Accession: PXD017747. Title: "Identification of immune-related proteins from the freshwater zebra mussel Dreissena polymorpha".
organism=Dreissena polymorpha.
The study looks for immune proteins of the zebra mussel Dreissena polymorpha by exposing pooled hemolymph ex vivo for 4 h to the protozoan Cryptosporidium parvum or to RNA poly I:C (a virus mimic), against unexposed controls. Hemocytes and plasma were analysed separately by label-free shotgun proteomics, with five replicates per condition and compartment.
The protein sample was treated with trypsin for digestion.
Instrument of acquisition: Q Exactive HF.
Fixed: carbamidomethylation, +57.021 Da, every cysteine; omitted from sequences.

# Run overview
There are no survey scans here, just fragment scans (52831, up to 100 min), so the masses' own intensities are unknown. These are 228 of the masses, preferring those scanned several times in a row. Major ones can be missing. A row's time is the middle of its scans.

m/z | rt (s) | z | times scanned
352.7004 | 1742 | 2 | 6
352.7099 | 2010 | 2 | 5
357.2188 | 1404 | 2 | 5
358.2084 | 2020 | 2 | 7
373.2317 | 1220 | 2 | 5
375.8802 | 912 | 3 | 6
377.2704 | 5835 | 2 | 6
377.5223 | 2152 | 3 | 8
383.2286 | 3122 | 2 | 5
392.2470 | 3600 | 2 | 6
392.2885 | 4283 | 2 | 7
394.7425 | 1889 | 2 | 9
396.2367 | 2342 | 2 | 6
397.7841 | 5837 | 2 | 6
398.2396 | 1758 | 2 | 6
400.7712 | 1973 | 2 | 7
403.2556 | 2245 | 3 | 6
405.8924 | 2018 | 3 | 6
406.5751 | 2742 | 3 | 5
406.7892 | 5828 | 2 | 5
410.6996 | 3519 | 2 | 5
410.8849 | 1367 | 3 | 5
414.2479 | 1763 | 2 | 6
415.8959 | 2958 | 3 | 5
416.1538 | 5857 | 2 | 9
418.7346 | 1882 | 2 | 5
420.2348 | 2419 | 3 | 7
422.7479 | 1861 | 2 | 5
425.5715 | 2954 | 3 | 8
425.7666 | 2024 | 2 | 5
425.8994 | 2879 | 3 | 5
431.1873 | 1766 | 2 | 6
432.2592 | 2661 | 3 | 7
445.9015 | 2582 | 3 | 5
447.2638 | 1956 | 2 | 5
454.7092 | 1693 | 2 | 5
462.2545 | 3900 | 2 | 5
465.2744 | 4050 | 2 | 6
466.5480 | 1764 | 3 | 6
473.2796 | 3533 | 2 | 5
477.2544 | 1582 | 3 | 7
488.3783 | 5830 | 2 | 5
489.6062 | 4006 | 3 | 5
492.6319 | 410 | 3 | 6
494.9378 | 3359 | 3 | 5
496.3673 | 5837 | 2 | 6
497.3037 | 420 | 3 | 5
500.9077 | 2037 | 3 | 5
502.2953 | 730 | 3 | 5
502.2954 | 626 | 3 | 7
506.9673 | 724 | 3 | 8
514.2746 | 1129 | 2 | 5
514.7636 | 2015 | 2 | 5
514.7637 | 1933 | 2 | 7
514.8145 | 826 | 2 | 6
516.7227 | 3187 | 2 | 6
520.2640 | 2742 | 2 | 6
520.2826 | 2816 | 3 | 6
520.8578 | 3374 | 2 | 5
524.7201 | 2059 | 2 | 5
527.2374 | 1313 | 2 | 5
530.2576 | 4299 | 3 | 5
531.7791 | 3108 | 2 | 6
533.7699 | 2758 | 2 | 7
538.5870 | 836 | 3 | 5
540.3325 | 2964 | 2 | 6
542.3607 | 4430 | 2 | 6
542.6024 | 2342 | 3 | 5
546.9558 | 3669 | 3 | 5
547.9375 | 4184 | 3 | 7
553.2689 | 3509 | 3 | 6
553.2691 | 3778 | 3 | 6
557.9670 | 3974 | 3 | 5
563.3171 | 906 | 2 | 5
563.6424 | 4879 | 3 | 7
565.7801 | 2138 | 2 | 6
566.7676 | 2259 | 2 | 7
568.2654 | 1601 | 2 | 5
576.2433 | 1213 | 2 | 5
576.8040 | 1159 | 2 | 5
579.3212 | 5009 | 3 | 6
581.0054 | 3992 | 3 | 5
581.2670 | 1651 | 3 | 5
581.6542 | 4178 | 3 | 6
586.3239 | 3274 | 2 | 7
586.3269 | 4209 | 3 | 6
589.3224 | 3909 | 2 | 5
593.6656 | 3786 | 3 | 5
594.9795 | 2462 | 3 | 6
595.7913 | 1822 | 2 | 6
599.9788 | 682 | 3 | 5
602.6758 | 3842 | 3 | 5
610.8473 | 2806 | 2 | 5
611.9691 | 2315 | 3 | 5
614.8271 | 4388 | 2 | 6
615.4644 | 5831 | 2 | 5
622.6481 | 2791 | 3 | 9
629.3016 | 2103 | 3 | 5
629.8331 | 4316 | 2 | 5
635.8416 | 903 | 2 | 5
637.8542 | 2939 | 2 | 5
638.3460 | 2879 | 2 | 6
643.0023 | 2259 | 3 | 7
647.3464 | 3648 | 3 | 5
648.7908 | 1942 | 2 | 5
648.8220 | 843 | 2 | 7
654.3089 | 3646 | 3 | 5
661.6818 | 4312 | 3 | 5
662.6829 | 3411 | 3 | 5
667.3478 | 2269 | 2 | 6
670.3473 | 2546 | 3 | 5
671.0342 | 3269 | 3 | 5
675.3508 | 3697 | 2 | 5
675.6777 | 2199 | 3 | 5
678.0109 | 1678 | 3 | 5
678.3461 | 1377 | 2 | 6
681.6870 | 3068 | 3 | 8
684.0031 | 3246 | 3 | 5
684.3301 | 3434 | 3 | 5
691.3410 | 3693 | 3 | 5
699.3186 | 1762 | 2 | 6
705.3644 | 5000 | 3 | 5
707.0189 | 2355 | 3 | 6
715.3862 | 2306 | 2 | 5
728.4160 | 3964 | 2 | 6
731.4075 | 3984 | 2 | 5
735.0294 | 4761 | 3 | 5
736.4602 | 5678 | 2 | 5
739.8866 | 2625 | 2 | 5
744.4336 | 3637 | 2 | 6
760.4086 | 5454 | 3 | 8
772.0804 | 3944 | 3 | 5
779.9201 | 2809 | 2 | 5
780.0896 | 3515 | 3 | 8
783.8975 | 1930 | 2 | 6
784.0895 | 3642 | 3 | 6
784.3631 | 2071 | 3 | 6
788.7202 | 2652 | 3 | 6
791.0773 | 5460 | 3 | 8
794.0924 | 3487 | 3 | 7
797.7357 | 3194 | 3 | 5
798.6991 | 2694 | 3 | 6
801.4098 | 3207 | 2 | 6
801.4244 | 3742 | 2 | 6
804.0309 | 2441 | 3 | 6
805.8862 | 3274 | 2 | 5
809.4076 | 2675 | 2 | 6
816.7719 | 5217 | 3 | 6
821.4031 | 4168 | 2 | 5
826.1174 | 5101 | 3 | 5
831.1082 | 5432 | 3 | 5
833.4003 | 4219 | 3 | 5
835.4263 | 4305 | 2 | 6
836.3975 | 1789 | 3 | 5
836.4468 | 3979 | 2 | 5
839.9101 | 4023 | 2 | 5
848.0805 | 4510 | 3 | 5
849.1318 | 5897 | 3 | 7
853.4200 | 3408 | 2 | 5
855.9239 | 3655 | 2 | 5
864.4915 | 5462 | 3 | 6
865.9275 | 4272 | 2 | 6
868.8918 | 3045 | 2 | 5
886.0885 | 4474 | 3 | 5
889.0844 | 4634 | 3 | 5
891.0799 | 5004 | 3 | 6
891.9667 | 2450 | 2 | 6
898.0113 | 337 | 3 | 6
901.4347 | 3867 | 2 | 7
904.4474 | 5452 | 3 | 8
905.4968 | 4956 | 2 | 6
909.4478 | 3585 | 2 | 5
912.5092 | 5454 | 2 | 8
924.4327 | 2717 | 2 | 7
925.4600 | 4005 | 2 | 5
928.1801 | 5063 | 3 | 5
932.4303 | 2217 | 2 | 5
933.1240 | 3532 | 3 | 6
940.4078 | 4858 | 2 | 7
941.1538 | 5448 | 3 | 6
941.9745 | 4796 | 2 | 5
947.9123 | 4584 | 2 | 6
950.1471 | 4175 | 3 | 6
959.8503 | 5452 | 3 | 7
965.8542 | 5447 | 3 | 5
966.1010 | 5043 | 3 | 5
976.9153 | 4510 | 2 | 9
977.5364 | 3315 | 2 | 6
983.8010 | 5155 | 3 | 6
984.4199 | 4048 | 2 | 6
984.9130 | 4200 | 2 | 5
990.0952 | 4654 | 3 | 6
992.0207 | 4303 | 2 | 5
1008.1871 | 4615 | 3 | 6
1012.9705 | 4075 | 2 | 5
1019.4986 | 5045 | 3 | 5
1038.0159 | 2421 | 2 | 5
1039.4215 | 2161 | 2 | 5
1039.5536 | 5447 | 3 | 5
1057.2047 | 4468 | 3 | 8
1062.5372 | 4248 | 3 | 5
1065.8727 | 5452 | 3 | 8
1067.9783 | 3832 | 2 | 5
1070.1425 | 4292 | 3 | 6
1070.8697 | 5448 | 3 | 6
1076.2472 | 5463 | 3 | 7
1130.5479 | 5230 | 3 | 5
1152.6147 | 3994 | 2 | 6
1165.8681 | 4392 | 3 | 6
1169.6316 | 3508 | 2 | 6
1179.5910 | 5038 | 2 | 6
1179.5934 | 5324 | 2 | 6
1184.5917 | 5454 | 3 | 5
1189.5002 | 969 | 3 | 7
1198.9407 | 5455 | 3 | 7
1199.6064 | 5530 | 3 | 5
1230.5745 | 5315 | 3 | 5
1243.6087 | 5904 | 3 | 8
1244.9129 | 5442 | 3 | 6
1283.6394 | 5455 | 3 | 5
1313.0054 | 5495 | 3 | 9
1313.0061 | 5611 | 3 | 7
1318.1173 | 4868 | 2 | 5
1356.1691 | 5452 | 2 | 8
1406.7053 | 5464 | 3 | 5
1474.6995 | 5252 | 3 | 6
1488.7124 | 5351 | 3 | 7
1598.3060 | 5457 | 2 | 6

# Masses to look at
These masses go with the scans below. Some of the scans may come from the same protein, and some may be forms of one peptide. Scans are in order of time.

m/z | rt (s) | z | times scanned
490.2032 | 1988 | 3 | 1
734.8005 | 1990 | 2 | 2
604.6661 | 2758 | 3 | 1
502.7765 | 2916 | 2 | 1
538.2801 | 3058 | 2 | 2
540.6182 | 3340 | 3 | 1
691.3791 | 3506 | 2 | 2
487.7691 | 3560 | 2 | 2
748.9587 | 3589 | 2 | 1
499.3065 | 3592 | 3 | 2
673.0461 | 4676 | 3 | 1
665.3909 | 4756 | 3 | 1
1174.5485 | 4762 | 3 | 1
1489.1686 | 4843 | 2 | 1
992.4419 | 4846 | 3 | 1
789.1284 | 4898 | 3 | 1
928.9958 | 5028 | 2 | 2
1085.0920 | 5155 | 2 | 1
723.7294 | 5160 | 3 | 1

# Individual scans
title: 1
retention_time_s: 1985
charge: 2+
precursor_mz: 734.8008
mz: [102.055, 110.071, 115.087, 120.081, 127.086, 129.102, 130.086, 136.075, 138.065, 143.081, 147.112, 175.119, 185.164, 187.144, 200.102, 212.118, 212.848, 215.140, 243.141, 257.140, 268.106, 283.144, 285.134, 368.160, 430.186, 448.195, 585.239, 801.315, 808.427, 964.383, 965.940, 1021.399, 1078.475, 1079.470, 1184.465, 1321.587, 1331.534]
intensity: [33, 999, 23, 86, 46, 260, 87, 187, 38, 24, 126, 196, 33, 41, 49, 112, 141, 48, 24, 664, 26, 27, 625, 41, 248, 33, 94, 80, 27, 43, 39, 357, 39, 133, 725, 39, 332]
What each peak is: 175.119 (y1 +R); 585.239 (y4 +CSY); 801.315 (y6 +SE); 964.383 (y7 +Y); 1021.399 (y8 +G); 1184.465 (y9 +Y); 1331.534 (y10 +F); 285.134 (b2 +HF); 448.195 (b3 +Y); 430.186 (b3-H2O); 257.140 (a2); 368.160 (internal FYG); 102.055 (imm E); 110.071 (imm H); 120.081 (imm F); 136.075 (imm Y)
Peptide call: HFYGYSECSYR [0.99]

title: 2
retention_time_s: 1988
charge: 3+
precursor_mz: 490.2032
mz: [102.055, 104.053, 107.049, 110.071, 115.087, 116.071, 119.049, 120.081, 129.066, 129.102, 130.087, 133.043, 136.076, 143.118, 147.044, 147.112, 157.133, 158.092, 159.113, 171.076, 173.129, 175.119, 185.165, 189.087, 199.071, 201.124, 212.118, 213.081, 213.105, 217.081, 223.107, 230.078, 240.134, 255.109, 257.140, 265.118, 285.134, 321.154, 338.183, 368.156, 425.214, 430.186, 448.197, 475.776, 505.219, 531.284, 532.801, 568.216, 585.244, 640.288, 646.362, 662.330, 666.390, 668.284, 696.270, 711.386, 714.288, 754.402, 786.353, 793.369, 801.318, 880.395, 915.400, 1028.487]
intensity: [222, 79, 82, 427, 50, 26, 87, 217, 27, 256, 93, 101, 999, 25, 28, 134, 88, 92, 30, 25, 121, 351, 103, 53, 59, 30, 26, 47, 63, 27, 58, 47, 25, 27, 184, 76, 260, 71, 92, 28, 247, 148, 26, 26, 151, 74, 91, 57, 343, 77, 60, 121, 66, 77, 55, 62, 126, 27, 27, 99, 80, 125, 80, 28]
Same neutral mass as scan 1, in a different charge state and at about the same time. Recurring here: that scan's b2, b3, y1, y4 and y6.
What each peak is: 175.119 (y1 +R); 338.183 (y2 +Y); 425.214 (y3 +S); 585.244 (y4 +C); 714.288 (y5 +E); 801.318 (y6 +S); 285.134 (b2 +HF); 448.197 (b3 +Y); 505.219 (b4 +G); 668.284 (b5 +Y); 158.092 (y1-NH3); 321.154 (y2-NH3); 568.216 (y4-NH3); 696.270 (y5-H2O); 430.186 (b3-H2O); 257.140 (a2); 640.288 (a5); 189.087 (internal SE-CO); 199.071 (internal SE-H2O); 217.081 (internal SE); 102.055 (imm E); 110.071 (imm H); 120.081 (imm F); 133.043 (imm C(cam)); 136.076 (imm Y)
Peptide call: HFYGYSECSYR [0.99]

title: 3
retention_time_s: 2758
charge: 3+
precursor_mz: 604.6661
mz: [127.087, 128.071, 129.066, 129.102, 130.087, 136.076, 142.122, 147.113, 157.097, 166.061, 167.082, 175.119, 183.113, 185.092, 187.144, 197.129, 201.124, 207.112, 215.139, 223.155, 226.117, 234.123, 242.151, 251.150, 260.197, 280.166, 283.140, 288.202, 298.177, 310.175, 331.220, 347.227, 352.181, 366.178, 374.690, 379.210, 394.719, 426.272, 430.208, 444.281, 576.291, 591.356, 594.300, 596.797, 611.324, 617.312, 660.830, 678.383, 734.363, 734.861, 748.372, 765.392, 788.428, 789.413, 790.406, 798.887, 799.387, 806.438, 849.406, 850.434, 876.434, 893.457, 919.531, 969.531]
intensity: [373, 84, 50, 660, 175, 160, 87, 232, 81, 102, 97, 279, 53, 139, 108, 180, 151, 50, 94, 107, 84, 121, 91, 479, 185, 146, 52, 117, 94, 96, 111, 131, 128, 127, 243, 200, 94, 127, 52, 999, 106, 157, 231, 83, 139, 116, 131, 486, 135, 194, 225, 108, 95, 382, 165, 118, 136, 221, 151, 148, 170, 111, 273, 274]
What each peak is: 147.113 (y1 +K); 260.197 (y2 +L); 347.227 (y3 +S); 444.281 (y4 +P); 591.356 (y5 +F); 678.383 (y6 +S); 806.438 (y7 +Q); 919.531 (y8 +L); 251.150 (b2 +LH); 379.210 (b3 +Q); 594.300 (b5 +TN); 765.392 (b6 +K(+43.01)); 893.457 (b7 +Q); 611.324 (b10^2+ +LQS); 129.102 (y1-H2O); 130.087 (y1-NH3); 426.272 (y4-H2O); 788.428 (y7-H2O); 789.413 (y7-NH3); 394.719 (y7-H2O^2+); 576.291 (b5-H2O); 748.372 (b6-NH3); 374.690 (b6-NH3^2+); 876.434 (b7-NH3); 223.155 (a2); 157.097 (internal PS-CO); 167.082 (internal PS-H2O); 183.113 (internal SL-H2O); 185.092 (internal PS); 201.124 (internal SL); 242.151 (internal QL); 280.166 (internal PSL-H2O); 298.177 (internal PSL)
Peptide call: LHQTNK(+43.01)QLQSFPSLK [0.90]

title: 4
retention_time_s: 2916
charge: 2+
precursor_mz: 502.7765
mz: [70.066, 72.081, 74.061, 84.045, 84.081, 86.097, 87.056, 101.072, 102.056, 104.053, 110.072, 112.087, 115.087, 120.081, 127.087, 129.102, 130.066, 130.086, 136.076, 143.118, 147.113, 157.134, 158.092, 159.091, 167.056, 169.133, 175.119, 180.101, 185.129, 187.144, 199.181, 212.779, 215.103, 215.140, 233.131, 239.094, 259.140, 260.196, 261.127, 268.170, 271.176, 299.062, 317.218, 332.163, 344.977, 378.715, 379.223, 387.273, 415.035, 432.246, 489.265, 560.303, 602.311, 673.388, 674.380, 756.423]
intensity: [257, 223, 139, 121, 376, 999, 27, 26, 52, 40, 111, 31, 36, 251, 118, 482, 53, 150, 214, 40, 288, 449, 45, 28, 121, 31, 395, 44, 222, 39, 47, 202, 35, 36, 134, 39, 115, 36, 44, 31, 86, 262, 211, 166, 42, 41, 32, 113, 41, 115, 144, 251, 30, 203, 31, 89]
What each peak is: 147.113 (y1 +K); 260.196 (y2 +L); 317.218 (y3 +G); 432.246 (y4 +N(+0.98)); 489.265 (y5 +G); 560.303 (y6 +A); 673.388 (y7 +L); 185.129 (b2 +AL); 332.163 (b3 +M(+15.99)); 129.102 (y1-H2O); 130.086 (y1-NH3); 756.423 (y8-CH4SO); 157.134 (a2); 233.131 (internal LM(+15.99)-CO); 261.127 (internal LM(+15.99)); 84.081 (imm K-NH3); 86.097 (imm L/I); 104.053 (imm M)
Peptide call: ALM(+15.99)LAGN(+0.98)GLK [0.99]

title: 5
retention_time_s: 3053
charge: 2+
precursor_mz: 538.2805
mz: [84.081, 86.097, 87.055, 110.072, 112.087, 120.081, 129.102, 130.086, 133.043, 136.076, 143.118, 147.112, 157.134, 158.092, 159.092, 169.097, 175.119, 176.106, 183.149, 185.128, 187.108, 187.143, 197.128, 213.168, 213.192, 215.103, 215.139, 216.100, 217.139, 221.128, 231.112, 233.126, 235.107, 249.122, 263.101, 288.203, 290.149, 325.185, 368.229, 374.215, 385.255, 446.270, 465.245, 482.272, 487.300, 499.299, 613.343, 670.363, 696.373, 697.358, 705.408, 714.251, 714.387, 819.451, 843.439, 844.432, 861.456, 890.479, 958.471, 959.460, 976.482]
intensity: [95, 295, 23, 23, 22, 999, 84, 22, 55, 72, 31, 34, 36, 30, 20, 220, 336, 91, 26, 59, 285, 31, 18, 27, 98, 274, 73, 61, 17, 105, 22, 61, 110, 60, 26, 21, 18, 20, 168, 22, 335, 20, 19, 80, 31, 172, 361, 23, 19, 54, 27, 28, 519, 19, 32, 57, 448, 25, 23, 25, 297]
What each peak is: 175.119 (y1 +R); 288.203 (y2 +L); 385.255 (y3 +P); 499.299 (y4 +N); 613.343 (y5 +N); 714.387 (y6 +T); 861.456 (y7 +F); 976.482 (y8 +D); 215.103 (b2 +VD); 158.092 (y1-NH3); 368.229 (y3-NH3); 482.272 (y4-NH3); 696.373 (y6-H2O); 697.358 (y6-NH3); 843.439 (y7-H2O); 844.432 (y7-NH3); 958.471 (y8-H2O); 959.460 (y8-NH3); 187.108 (a2); 221.128 (internal FT-CO); 231.112 (internal FT-H2O); 235.107 (internal DF-CO); 249.122 (internal FT); 263.101 (internal DF); 325.185 (internal NPL); 86.097 (imm L/I); 87.055 (imm N); 112.087 (imm R-NH3); 120.081 (imm F)
Peptide call: VDFTNNPLR [0.99]

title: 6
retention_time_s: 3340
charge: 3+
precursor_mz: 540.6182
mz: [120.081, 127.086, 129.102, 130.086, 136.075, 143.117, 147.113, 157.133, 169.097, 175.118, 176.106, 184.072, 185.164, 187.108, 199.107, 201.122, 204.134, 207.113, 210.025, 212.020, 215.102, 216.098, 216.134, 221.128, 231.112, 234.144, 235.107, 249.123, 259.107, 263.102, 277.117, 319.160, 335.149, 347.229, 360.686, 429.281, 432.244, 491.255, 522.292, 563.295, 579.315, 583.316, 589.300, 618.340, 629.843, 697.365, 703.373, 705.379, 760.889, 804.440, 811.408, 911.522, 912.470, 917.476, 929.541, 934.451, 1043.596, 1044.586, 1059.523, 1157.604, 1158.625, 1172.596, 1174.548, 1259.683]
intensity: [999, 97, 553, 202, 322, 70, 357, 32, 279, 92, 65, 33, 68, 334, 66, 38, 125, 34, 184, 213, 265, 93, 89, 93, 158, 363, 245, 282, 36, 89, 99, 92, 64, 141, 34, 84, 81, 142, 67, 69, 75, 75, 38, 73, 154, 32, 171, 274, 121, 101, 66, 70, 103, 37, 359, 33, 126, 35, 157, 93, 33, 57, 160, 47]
Compared with scan 5, this peptide measures about 544.29 Da heavier. Shared peaks include scan 5's b2. Moved by the same mass: that scan's y3 to 929.541 (y8 here), y4 to 1043.596 (y9 here).
What each peak is: 147.113 (y1 +K); 234.144 (y2 +S); 347.229 (y3 +L); 563.295 (y5 +TD); 929.541 (y8 +PLR); 1043.596 (y9 +N); 522.292 (y9^2+); 579.315 (y10^2+ +N); 629.843 (y11^2+ +T); 703.373 (y12^2+ +F); 760.889 (y13^2+ +D); 215.102 (b2 +VD); 129.102 (y1-H2O); 130.086 (y1-NH3); 216.134 (y2-H2O); 911.522 (y8-H2O); 187.108 (a2); 201.122 (internal LS); 216.098 (internal TN); 221.128 (internal FT-CO); 231.112 (internal FT-H2O); 235.107 (internal DF-CO); 249.123 (internal FT); 263.102 (internal DF); 583.316 (internal PLRTD); 120.081 (imm F)
Peptide call: VDFTNNPLRTDLSK [0.99]
Likely interfering peptide: EFVSSVLDGK, 2+, precursor 540.78. Ions: 204.134 (y2); 277.117 (b2); 319.160 (y3); 432.244 (y4); 705.379 (y7); 804.440 (y8); 934.451 (b9)

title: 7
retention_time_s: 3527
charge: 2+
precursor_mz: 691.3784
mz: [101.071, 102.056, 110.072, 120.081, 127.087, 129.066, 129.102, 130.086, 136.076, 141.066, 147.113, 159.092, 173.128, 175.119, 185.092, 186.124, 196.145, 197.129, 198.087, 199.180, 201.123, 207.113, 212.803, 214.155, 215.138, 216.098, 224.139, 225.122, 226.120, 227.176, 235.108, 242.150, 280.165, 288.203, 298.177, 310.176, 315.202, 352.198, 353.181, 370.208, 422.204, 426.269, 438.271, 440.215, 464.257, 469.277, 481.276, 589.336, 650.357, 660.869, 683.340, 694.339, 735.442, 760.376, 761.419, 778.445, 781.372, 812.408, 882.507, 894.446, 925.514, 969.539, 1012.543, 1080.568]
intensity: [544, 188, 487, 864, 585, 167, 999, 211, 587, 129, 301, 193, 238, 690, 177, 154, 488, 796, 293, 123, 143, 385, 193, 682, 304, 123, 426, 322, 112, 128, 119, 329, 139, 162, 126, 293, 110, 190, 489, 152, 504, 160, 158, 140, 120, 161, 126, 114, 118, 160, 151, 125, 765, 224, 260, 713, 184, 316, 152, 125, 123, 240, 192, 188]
What each peak is: 147.113 (y1 +K); 310.176 (y2 +Y); 481.276 (y3 +K(+43.01)); 778.445 (y6 +PSL); 925.514 (y7 +F); 1012.543 (y8 +S); 242.150 (b2 +QL); 370.208 (b3 +Q); 129.102 (y1-H2O); 130.086 (y1-NH3); 761.419 (y6-NH3); 224.139 (b2-H2O); 225.122 (b2-NH3); 352.198 (b3-H2O); 353.181 (b3-NH3); 440.215 (b4-NH3); 101.071 (a1); 214.155 (a2); 280.165 (internal PSL-H2O); 298.177 (internal PSL); 469.277 (internal PSLK(+43.01)); 120.081 (imm F); 136.076 (imm Y)
Peptide call: QLQSFPSLK(+43.01)YK [0.85]

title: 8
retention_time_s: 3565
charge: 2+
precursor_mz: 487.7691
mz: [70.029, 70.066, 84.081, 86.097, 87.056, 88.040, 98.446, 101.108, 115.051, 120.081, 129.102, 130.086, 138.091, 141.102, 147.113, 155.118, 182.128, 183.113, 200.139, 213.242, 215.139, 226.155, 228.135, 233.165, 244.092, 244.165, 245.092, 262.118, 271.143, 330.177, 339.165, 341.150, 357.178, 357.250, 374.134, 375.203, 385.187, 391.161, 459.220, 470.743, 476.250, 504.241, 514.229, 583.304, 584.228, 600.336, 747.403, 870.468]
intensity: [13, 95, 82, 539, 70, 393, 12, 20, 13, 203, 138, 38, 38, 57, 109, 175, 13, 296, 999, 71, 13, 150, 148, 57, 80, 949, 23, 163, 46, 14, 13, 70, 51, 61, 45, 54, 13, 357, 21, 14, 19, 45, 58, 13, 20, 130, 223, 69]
What each peak is: 147.113 (y1 +K); 244.165 (y2 +P); 357.250 (y3 +I); 600.336 (y5 +NE); 747.403 (y6 +F); 228.135 (b2 +NL); 375.203 (b3 +F); 129.102 (y1-H2O); 130.086 (y1-NH3); 226.155 (y2-H2O); 583.304 (y5-NH3); 87.056 (a1); 200.139 (a2); 244.092 (internal NE); 262.118 (internal FN); 339.165 (internal NEI-H2O); 357.178 (internal NEI); 391.161 (internal FNE); 70.066 (imm P); 84.081 (imm K-NH3); 86.097 (imm L/I); 101.108 (imm K); 120.081 (imm F)
Peptide call: NLFNEIPK [0.99]

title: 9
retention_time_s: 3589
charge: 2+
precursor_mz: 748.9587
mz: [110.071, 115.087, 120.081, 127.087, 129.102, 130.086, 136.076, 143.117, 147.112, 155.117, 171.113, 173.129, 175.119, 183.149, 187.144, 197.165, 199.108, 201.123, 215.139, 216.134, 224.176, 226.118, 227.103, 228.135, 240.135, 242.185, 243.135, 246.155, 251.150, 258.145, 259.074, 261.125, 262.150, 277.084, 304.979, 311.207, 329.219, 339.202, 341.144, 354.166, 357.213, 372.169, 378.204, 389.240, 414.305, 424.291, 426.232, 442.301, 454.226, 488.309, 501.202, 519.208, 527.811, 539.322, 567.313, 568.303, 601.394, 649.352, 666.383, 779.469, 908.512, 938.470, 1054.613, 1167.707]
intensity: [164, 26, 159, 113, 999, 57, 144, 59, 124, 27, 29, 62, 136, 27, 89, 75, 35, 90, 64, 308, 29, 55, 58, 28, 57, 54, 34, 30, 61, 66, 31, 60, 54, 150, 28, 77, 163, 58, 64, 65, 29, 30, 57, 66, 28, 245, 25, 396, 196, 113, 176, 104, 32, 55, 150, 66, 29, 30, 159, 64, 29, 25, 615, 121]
What each peak is: 147.112 (y1 +K); 389.240 (y3 +LE); 488.309 (y4 +V); 601.394 (y5 +I); 1054.613 (y9); 527.811 (y9^2+); 1167.707 (y10 +L); 201.123 (b2 +IS); 329.219 (b3 +K); 442.301 (b4 +L); 129.102 (y1-H2O); 130.086 (y1-NH3); 258.145 (y2-H2O); 311.207 (b3-H2O); 424.291 (b4-H2O); 173.129 (a2); 414.305 (a4); 341.144 (internal PEN); 454.226 (internal LPEN); 567.313 (internal PENLI); 666.383 (internal PENLIV)
Peptide call: ISKLPENLIVLEK at M+1 [0.99]

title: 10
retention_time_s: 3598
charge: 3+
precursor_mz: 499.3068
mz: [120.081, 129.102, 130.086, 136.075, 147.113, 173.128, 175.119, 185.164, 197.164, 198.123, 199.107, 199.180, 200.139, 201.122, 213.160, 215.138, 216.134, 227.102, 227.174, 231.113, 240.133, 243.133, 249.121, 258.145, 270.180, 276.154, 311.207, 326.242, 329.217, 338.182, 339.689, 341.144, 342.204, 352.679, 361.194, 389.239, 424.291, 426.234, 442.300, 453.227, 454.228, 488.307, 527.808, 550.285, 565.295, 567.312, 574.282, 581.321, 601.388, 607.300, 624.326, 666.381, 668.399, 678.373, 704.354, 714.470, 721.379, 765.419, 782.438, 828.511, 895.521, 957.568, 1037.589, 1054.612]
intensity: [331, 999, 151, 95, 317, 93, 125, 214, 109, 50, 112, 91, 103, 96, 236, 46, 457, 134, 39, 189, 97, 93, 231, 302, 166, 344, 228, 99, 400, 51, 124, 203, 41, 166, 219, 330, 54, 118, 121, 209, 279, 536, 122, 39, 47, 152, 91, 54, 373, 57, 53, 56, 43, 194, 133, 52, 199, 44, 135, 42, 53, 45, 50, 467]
What each peak is: 147.113 (y1 +K); 276.154 (y2 +E); 389.239 (y3 +L); 488.307 (y4 +V); 601.388 (y5 +I); 714.470 (y6 +L); 828.511 (y7 +N); 957.568 (y8 +E); 1054.612 (y9 +P); 527.808 (y9^2+); 201.122 (b2 +IS); 329.217 (b3 +K); 442.300 (b4 +L); 270.180 (b5^2+ +P); 668.399 (b6 +E); 782.438 (b7 +N); 895.521 (b8 +L); 129.102 (y1-H2O); 130.086 (y1-NH3); 258.145 (y2-H2O); 1037.589 (y9-NH3); 311.207 (b3-H2O); 424.291 (b4-H2O); 765.419 (b7-NH3); 173.128 (a2); 185.164 (internal IV-CO); 198.123 (internal SK-H2O); 199.107 (internal PE-CO); 199.180 (internal LI-CO); 213.160 (internal IV); 215.138 (internal LE-CO); 216.134 (internal SK); 227.102 (internal PE); 227.174 (internal LI); 243.133 (internal LE); 326.242 (internal LIV); 341.144 (internal PEN); 342.204 (internal VLE); 454.228 (internal LPEN); 567.312 (internal PENLI); 666.381 (internal PENLIV)
Peptide call: ISKLPENLIVLEK [0.99]

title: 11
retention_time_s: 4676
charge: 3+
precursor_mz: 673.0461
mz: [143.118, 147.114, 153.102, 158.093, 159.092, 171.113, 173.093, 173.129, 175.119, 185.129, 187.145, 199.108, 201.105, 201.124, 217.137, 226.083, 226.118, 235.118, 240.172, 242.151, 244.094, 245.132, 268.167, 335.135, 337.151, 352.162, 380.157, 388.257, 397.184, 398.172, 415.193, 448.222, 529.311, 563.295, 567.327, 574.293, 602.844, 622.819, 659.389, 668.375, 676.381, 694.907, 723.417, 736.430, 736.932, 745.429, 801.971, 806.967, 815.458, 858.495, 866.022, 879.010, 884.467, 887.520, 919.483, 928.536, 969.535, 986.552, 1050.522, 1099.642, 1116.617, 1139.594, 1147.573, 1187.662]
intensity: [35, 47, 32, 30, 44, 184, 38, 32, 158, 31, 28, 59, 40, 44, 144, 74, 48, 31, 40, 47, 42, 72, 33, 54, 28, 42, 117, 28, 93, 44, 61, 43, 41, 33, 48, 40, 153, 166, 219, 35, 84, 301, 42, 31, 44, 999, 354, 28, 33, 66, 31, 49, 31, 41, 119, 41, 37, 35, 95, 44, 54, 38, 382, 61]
What each peak is: 175.119 (y1 +R); 529.311 (y5); 676.381 (y6 +F); 567.327 (y10^2+); 602.844 (y11^2+ +A); 659.389 (y12^2+ +I); 694.907 (y13^2+ +A); 745.429 (y14^2+ +T); 801.971 (y15^2+ +I); 887.520 (y16^2+ +K(+43.01)); 244.094 (b2 +EN); 415.193 (b3 +K(+43.01)); 158.093 (y1-NH3); 815.458 (y7-NH3); 928.536 (y8-NH3); 1116.617 (y10-NH3); 1187.662 (y11-NH3); 736.430 (y14-H2O^2+); 879.010 (y16-NH3^2+); 226.083 (b2-H2O); 397.184 (b3-H2O); 398.172 (b3-NH3); 173.093 (internal TA); 173.129 (internal SL-CO); 185.129 (internal AI); 201.124 (internal SL); 736.932 (y14-H2O^2+ isotope)
Peptide call: ENK(+43.01)ITAIASTIRFPGSLR [0.90]

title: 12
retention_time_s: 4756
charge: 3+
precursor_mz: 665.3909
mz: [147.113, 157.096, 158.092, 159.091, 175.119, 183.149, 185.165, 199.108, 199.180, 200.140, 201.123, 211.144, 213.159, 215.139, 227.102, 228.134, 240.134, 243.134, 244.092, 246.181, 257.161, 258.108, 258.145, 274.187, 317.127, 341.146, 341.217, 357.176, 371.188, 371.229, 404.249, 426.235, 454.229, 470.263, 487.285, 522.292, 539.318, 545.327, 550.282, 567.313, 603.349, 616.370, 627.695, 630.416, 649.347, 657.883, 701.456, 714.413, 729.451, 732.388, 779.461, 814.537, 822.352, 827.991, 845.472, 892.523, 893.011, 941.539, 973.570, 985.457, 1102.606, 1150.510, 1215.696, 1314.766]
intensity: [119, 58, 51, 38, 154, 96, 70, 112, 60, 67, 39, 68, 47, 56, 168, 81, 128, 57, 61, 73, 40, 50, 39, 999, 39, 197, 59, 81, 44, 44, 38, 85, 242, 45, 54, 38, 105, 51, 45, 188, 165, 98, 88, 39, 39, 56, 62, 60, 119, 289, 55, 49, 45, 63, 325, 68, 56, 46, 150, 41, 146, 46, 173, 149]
What each peak is: 175.119 (y1 +R); 274.187 (y2 +V); 603.349 (y5 +TLD); 732.388 (y6 +E); 845.472 (y7 +L); 973.570 (y8 +K); 487.285 (y8^2+); 1102.606 (y9 +E); 1215.696 (y10 +L); 1314.766 (y11 +V); 657.883 (y11^2+); 827.991 (y14^2+ +NLI); 892.523 (y15^2+ +E); 627.695 (y16^3+ +P); 211.144 (b2 +LP); 454.229 (b4 +EN); 567.313 (b5 +L); 779.461 (b7 +IV); 158.092 (y1-NH3); 257.161 (y2-NH3); 550.282 (b5-NH3); 183.149 (a2); 426.235 (a4); 539.318 (a5); 185.165 (internal IV-CO); 199.108 (internal PE-CO); 200.140 (internal NL-CO); 213.159 (internal IV); 215.139 (internal TL); 227.102 (internal PE); 228.134 (internal NL); 240.134 (internal EK-H2O); 243.134 (internal LE); 244.092 (internal EN); 258.145 (internal EK); 341.146 (internal PEN); 341.217 (internal NLI); 357.176 (internal ENL); 371.229 (internal LEK); 470.263 (internal ENLI)
Peptide call: LPENLIVLEKLETLDVR [0.99]
Likely interfering peptide: GDTSGDYEKLLLALIKEK, 3+, precursor 665.03. Ions: 147.113 (y1); 404.249 (y3); 630.416 (y5); 701.456 (y6); 814.537 (y7)

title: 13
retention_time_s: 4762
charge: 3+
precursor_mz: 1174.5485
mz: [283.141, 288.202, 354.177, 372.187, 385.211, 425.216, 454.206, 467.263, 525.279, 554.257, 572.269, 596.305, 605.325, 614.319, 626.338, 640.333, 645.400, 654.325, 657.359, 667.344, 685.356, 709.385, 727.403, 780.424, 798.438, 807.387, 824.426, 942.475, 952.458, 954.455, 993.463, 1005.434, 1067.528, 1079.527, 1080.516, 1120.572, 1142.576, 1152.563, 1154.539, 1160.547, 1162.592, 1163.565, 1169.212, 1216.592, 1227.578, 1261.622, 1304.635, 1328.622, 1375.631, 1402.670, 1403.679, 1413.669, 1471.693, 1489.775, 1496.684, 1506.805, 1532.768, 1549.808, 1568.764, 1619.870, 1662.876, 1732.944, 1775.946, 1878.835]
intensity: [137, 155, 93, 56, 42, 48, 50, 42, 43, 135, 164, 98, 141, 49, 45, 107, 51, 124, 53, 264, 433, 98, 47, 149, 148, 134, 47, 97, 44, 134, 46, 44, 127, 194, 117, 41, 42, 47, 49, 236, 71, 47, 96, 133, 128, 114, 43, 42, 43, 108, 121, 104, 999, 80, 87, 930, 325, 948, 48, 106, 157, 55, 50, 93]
What each peak is: 288.202 (y2 +LR); 605.325 (y5 +SET); 807.387 (y7 +SD); 954.455 (y8 +F); 1067.528 (y9 +L); 1227.578 (y10 +C); 1471.693 (y12 +PF); 1496.684 (b13); 454.206 (b8-NH3^2+); 283.141 (internal PNA)
Peptide call: TDLSKYTDNLNACPNANGVPFCLFSDSETLR at M+2 [0.75] / TDLSKYTDNLNACPNAN(+0.98)GVPFCLFSDSETLR at M+1 [0.10]
The extra dalton could be deamidation or an isotope peak.

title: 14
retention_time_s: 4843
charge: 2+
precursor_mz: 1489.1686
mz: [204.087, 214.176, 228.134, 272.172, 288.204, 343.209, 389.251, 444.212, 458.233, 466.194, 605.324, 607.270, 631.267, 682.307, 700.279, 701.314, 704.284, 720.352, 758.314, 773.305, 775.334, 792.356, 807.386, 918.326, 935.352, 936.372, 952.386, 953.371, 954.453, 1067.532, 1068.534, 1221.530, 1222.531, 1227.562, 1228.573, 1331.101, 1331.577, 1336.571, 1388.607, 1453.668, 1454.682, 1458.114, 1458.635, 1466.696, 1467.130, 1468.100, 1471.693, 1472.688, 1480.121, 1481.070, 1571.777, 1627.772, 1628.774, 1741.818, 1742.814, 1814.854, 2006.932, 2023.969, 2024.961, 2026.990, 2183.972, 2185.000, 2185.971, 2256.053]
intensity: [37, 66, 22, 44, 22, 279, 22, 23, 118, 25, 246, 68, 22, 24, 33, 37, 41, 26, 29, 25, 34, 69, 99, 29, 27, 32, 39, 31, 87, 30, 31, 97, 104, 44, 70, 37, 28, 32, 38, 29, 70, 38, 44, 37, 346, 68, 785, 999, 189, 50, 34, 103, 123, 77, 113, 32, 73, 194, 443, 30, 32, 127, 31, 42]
What each peak is: 288.204 (y2 +LR); 389.251 (y3 +T); 605.324 (y5 +SE); 720.352 (y6 +D); 807.386 (y7 +S); 954.453 (y8 +F); 1067.532 (y9 +L); 1227.562 (y10 +C); 1471.693 (y12 +PF); 1627.772 (y14 +GV); 1742.814 (y15 +N(+0.98)); 2024.961 (y18 +PNA); 2185.000 (y19 +C); 607.270 (b5); 792.356 (b7 +NA); 952.386 (b8 +C); 1453.668 (y12-H2O); 1454.682 (y12-NH3); 2006.932 (y18-H2O); 704.284 (b6-NH3); 775.334 (b7-NH3); 935.352 (b8-NH3); 1480.121 (precursor-NH3^2+); 228.134 (internal NL); 444.212 (internal TDNL); 1068.534 (y9 isotope); 1228.573 (y10 isotope); 1472.688 (y12 isotope); 1628.774 (y14 isotope)
Peptide call: YTDNLNACPNAN(+0.98)GVPFCLFSDSETLR at M+1 [0.45] / YTDNLNACPNANGVPFCLFSDSETLR at M+2 [0.25] / YTDNLNACPN(+0.98)ANGVPFCLFSDSETLR at M+1 [0.20]
The extra dalton could be deamidation or an isotope peak.

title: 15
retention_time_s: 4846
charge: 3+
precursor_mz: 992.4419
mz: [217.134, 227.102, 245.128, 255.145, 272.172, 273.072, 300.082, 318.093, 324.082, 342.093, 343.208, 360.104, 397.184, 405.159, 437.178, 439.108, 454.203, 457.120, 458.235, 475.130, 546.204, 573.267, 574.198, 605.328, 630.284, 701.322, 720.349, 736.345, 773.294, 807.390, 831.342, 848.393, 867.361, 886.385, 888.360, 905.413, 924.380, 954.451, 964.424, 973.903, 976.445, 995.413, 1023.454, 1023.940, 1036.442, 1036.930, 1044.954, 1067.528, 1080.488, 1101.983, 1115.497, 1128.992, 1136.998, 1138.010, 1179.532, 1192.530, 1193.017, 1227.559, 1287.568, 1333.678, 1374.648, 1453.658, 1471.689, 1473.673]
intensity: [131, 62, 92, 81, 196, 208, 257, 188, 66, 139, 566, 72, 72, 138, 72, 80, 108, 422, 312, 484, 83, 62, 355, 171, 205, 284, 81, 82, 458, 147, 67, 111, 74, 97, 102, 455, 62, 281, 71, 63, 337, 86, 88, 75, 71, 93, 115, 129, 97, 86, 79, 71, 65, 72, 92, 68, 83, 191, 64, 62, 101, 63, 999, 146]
What each peak is: 605.328 (y5); 720.349 (y6 +D); 807.390 (y7 +S); 954.451 (y8 +F); 1067.528 (y9 +L); 1227.559 (y10 +C); 1374.648 (y11 +F); 1471.689 (y12 +P); 736.345 (y12^2+); 1453.658 (y12-H2O); 397.184 (internal PNAN); 405.159 (internal PFC); 454.203 (internal PNANG)
Peptide call: YTDNLNACPNANGVPFCLFSDSETLR [0.90]

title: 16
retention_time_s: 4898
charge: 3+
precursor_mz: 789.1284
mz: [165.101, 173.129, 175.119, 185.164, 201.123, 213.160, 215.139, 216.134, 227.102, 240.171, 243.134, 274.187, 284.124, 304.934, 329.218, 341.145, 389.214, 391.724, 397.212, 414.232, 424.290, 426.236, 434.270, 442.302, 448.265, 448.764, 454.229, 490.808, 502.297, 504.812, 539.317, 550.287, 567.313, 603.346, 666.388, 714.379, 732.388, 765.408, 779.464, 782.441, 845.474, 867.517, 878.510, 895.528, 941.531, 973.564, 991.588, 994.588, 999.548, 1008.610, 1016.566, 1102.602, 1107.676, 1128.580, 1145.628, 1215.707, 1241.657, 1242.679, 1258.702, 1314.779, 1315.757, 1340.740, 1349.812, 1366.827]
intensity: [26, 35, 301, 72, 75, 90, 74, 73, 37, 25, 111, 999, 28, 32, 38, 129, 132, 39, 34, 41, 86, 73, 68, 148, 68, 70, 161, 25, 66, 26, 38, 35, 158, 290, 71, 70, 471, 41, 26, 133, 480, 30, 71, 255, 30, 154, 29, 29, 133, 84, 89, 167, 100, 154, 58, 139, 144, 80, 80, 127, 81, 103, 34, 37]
Against scan 12, the neutral mass is about 371.21 Da heavier. Shared peaks include that scan's y1, y2, y5, y6 and y7.
What each peak is: 175.119 (y1 +R); 274.187 (y2 +V); 389.214 (y3 +D); 502.297 (y4 +L); 603.346 (y5 +T); 732.388 (y6 +E); 845.474 (y7 +L); 1016.566 (y8 +K(+43.01)); 1258.702 (y10 +LE); 201.123 (b2 +IS); 329.218 (b3 +K); 442.302 (b4 +L); 782.441 (b7 +PEN); 391.724 (b7^2+); 895.528 (b8 +L); 448.265 (b8^2+); 1008.610 (b9 +I); 504.812 (b9^2+); 1107.676 (b10 +V); 1349.812 (b12 +LE); 714.379 (y6-H2O); 414.232 (y7-H2O^2+); 999.548 (y8-NH3); 1128.580 (y9-NH3); 1340.740 (y11-NH3); 424.290 (b4-H2O); 765.408 (b7-NH3); 991.588 (b9-NH3); 173.129 (a2); 185.164 (internal IV-CO); 213.160 (internal IV); 215.139 (internal TL); 216.134 (internal SK); 227.102 (internal PE); 243.134 (internal LE); 341.145 (internal PEN); 454.229 (internal LPEN); 567.313 (internal PENLI); 448.764 (b8^2+ isotope)
Peptide call: ISKLPENLIVLEK(+43.01)LETLDVR [0.90]

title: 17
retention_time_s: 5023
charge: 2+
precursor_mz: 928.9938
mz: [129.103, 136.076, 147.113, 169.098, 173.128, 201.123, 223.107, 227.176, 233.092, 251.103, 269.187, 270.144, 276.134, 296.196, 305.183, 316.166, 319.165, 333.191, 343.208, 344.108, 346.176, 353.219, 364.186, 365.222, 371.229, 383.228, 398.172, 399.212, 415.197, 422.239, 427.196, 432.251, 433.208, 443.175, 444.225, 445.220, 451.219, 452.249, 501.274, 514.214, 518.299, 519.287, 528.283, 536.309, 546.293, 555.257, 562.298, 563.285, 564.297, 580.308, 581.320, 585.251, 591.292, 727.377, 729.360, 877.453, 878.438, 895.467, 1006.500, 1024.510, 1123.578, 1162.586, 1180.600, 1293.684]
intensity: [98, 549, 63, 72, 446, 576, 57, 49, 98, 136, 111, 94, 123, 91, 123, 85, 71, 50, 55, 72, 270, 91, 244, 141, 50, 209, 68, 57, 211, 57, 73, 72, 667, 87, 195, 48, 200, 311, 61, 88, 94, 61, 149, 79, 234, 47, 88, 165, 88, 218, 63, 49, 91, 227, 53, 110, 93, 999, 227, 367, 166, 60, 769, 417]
What each peak is: 147.113 (y1 +K); 305.183 (y3 +GT); 452.249 (y4 +F); 580.308 (y5 +Q); 727.377 (y6 +F); 895.467 (y8 +PA); 1024.510 (y9 +E); 1123.578 (y10 +V); 562.298 (y10^2+); 1180.600 (y11 +G); 1293.684 (y12 +L); 201.123 (b2 +SL); 364.186 (b3 +Y); 451.219 (b4 +S); 564.297 (b5 +I); 129.103 (y1-H2O); 563.285 (y5-NH3); 877.453 (y8-H2O); 878.438 (y8-NH3); 1006.500 (y9-H2O); 1162.586 (y11-H2O); 346.176 (b3-H2O); 433.208 (b4-H2O); 546.293 (b5-H2O); 173.128 (a2); 536.309 (a5); 169.098 (internal PA); 223.107 (internal YS-CO); 227.176 (internal IL); 233.092 (internal YS-H2O); 251.103 (internal YS); 276.134 (internal FQ); 316.166 (internal PAF); 371.229 (internal SILG); 444.225 (internal PAFQ); 591.292 (internal PAFQF); 136.076 (imm Y)
Peptide call: SLYSILGVEPAFQFGTK [0.99]

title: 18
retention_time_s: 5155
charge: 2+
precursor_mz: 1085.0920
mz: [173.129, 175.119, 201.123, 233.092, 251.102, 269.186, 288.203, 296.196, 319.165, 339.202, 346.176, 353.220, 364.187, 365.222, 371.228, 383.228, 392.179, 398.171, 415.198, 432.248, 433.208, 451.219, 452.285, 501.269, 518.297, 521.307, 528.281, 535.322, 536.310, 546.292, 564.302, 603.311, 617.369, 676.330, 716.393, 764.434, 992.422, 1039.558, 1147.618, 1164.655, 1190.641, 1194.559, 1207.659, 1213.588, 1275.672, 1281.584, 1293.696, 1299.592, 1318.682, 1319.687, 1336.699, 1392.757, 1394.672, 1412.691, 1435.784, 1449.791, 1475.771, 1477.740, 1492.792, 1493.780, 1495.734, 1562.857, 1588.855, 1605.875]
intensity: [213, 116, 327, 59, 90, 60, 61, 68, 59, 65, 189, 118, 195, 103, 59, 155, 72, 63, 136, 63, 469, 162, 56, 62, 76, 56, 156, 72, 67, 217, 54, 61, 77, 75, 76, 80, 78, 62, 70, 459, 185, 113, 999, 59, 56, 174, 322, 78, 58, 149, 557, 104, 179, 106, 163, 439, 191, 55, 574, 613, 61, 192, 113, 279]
Against scan 17, the neutral mass is about 312.20 Da heavier. Shared peaks include scan 17's b2, b3, b4 and b5. Shifted by that mass: scan 17's y3 to 617.369 (y5 here), y4 to 764.434 (y6 here), y8 to 1207.659 (y10 here), y9 to 1336.699 (y11 here), y11 to 1492.792 (y13 here).
What each peak is: 175.119 (y1 +R); 288.203 (y2 +L); 617.369 (y5 +GTK(+43.01)); 764.434 (y6 +F); 1207.659 (y10); 1336.699 (y11 +E); 1492.792 (y13 +GV); 1605.875 (y14 +L); 201.123 (b2 +SL); 364.187 (b3 +Y); 451.219 (b4 +S); 564.302 (b5 +I); 1190.641 (y10-NH3); 1318.682 (y11-H2O); 1475.771 (y13-NH3); 1588.855 (y14-NH3); 346.176 (b3-H2O); 433.208 (b4-H2O); 546.292 (b5-H2O); 716.393 (b7-H2O); 173.129 (a2); 536.310 (a5); 233.092 (internal YS-H2O); 251.102 (internal YS); 371.228 (internal SILG)
Peptide call: SLYSILGVEPAFQFGTK(+43.01)LR [0.90]

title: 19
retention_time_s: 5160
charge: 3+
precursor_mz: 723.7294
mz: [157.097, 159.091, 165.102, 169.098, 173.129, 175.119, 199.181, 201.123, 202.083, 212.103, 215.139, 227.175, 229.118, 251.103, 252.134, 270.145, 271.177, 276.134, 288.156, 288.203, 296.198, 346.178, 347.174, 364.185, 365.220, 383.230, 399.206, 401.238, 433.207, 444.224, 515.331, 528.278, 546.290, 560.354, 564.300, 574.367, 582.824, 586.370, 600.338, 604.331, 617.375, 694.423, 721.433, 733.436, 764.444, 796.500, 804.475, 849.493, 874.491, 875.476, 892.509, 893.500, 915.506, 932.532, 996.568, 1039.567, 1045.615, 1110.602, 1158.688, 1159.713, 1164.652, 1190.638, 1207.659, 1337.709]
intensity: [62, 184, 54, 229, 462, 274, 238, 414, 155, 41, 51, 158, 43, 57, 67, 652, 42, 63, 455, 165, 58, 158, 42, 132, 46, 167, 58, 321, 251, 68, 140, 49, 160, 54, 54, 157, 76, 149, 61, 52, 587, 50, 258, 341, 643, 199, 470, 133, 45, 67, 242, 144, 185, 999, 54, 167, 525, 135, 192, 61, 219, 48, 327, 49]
The same neutral mass as scan 18, in a different charge state and at about the same time. The peaks in common include scan 18's b2, b3, b5, y1, y2, y5, y6 and y10.
What each peak is: 175.119 (y1 +R); 288.203 (y2 +L); 560.354 (y4 +TK(+43.01)); 617.375 (y5 +G); 764.444 (y6 +F); 892.509 (y7 +Q); 1039.567 (y8 +F); 1110.602 (y9 +A); 1207.659 (y10 +P); 604.331 (y10^2+); 201.123 (b2 +SL); 364.185 (b3 +Y); 564.300 (b5 +SI); 271.177 (y2-NH3); 600.338 (y5-NH3); 874.491 (y7-H2O); 875.476 (y7-NH3); 1190.638 (y10-NH3); 346.178 (b3-H2O); 433.207 (b4-H2O); 546.290 (b5-H2O); 173.129 (a2); 347.174 (internal AFQ); 444.224 (internal PAFQ)
Peptide call: SLYSILGVEPAFQFGTK(+43.01)LR [0.90]

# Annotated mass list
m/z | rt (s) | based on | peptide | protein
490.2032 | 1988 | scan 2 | HFYGYSECSYR | Uncharacterized protein (A0A9D4RQR9)
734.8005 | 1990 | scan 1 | HFYGYSECSYR | Uncharacterized protein (A0A9D4RQR9)
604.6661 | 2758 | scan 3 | LHQTNK(+43.01)QLQSFPSLK | Uncharacterized protein (A0A9D4RQR9)
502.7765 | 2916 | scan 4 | ALM(+15.99)LAGN(+0.98)GLK | Uncharacterized protein (A0A9D4RQR9)
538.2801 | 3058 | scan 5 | VDFTNNPLR | Uncharacterized protein (A0A9D4RQR9)
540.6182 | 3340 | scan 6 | VDFTNNPLRTDLSK | Uncharacterized protein (A0A9D4RQR9)
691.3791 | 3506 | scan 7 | QLQSFPSLK(+43.01)YK | Uncharacterized protein (A0A9D4RQR9)
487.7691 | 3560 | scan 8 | NLFNEIPK | Uncharacterized protein (A0A9D4RQR9)
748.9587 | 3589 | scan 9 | ISKLPENLIVLEK at M+1 | Uncharacterized protein (A0A9D4RQR9)
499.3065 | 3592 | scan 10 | ISKLPENLIVLEK | Uncharacterized protein (A0A9D4RQR9)
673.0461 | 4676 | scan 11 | ENK(+43.01)ITAIASTIRFPGSLR | Uncharacterized protein (A0A9D4RQR9)
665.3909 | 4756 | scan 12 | LPENLIVLEKLETLDVR | Uncharacterized protein (A0A9D4RQR9)
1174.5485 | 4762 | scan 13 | TDLSKYTDNLNACPNANGVPFCLFSDSETLR at M+2 (uncertain) | Uncharacterized protein (A0A9D4RQR9)
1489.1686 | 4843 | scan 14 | YTDNLNACPNAN(+0.98)GVPFCLFSDSETLR at M+1 (uncertain) | Uncharacterized protein (A0A9D4RQR9)
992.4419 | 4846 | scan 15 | YTDNLNACPNANGVPFCLFSDSETLR | Uncharacterized protein (A0A9D4RQR9)
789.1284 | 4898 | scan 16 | ISKLPENLIVLEK(+43.01)LETLDVR | Uncharacterized protein (A0A9D4RQR9)
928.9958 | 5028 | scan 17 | SLYSILGVEPAFQFGTK | Uncharacterized protein (A0A9D4RQR9)
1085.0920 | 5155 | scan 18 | SLYSILGVEPAFQFGTK(+43.01)LR | Uncharacterized protein (A0A9D4RQR9)
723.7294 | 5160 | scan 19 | SLYSILGVEPAFQFGTK(+43.01)LR | Uncharacterized protein (A0A9D4RQR9)

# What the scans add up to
- Scans 1, 2, 3, 4, 5, 6, 7, 8, 9, 10, 11, 12, 13, 14, 15, 16, 17, 18 and 19: 15 peptides of Uncharacterized protein (DPMN_001921, A0A9D4RQR9). These scans cover residues 22-32, 45-61, 95-142, 161-168, 179-218 and 223-241 of its 309 residues.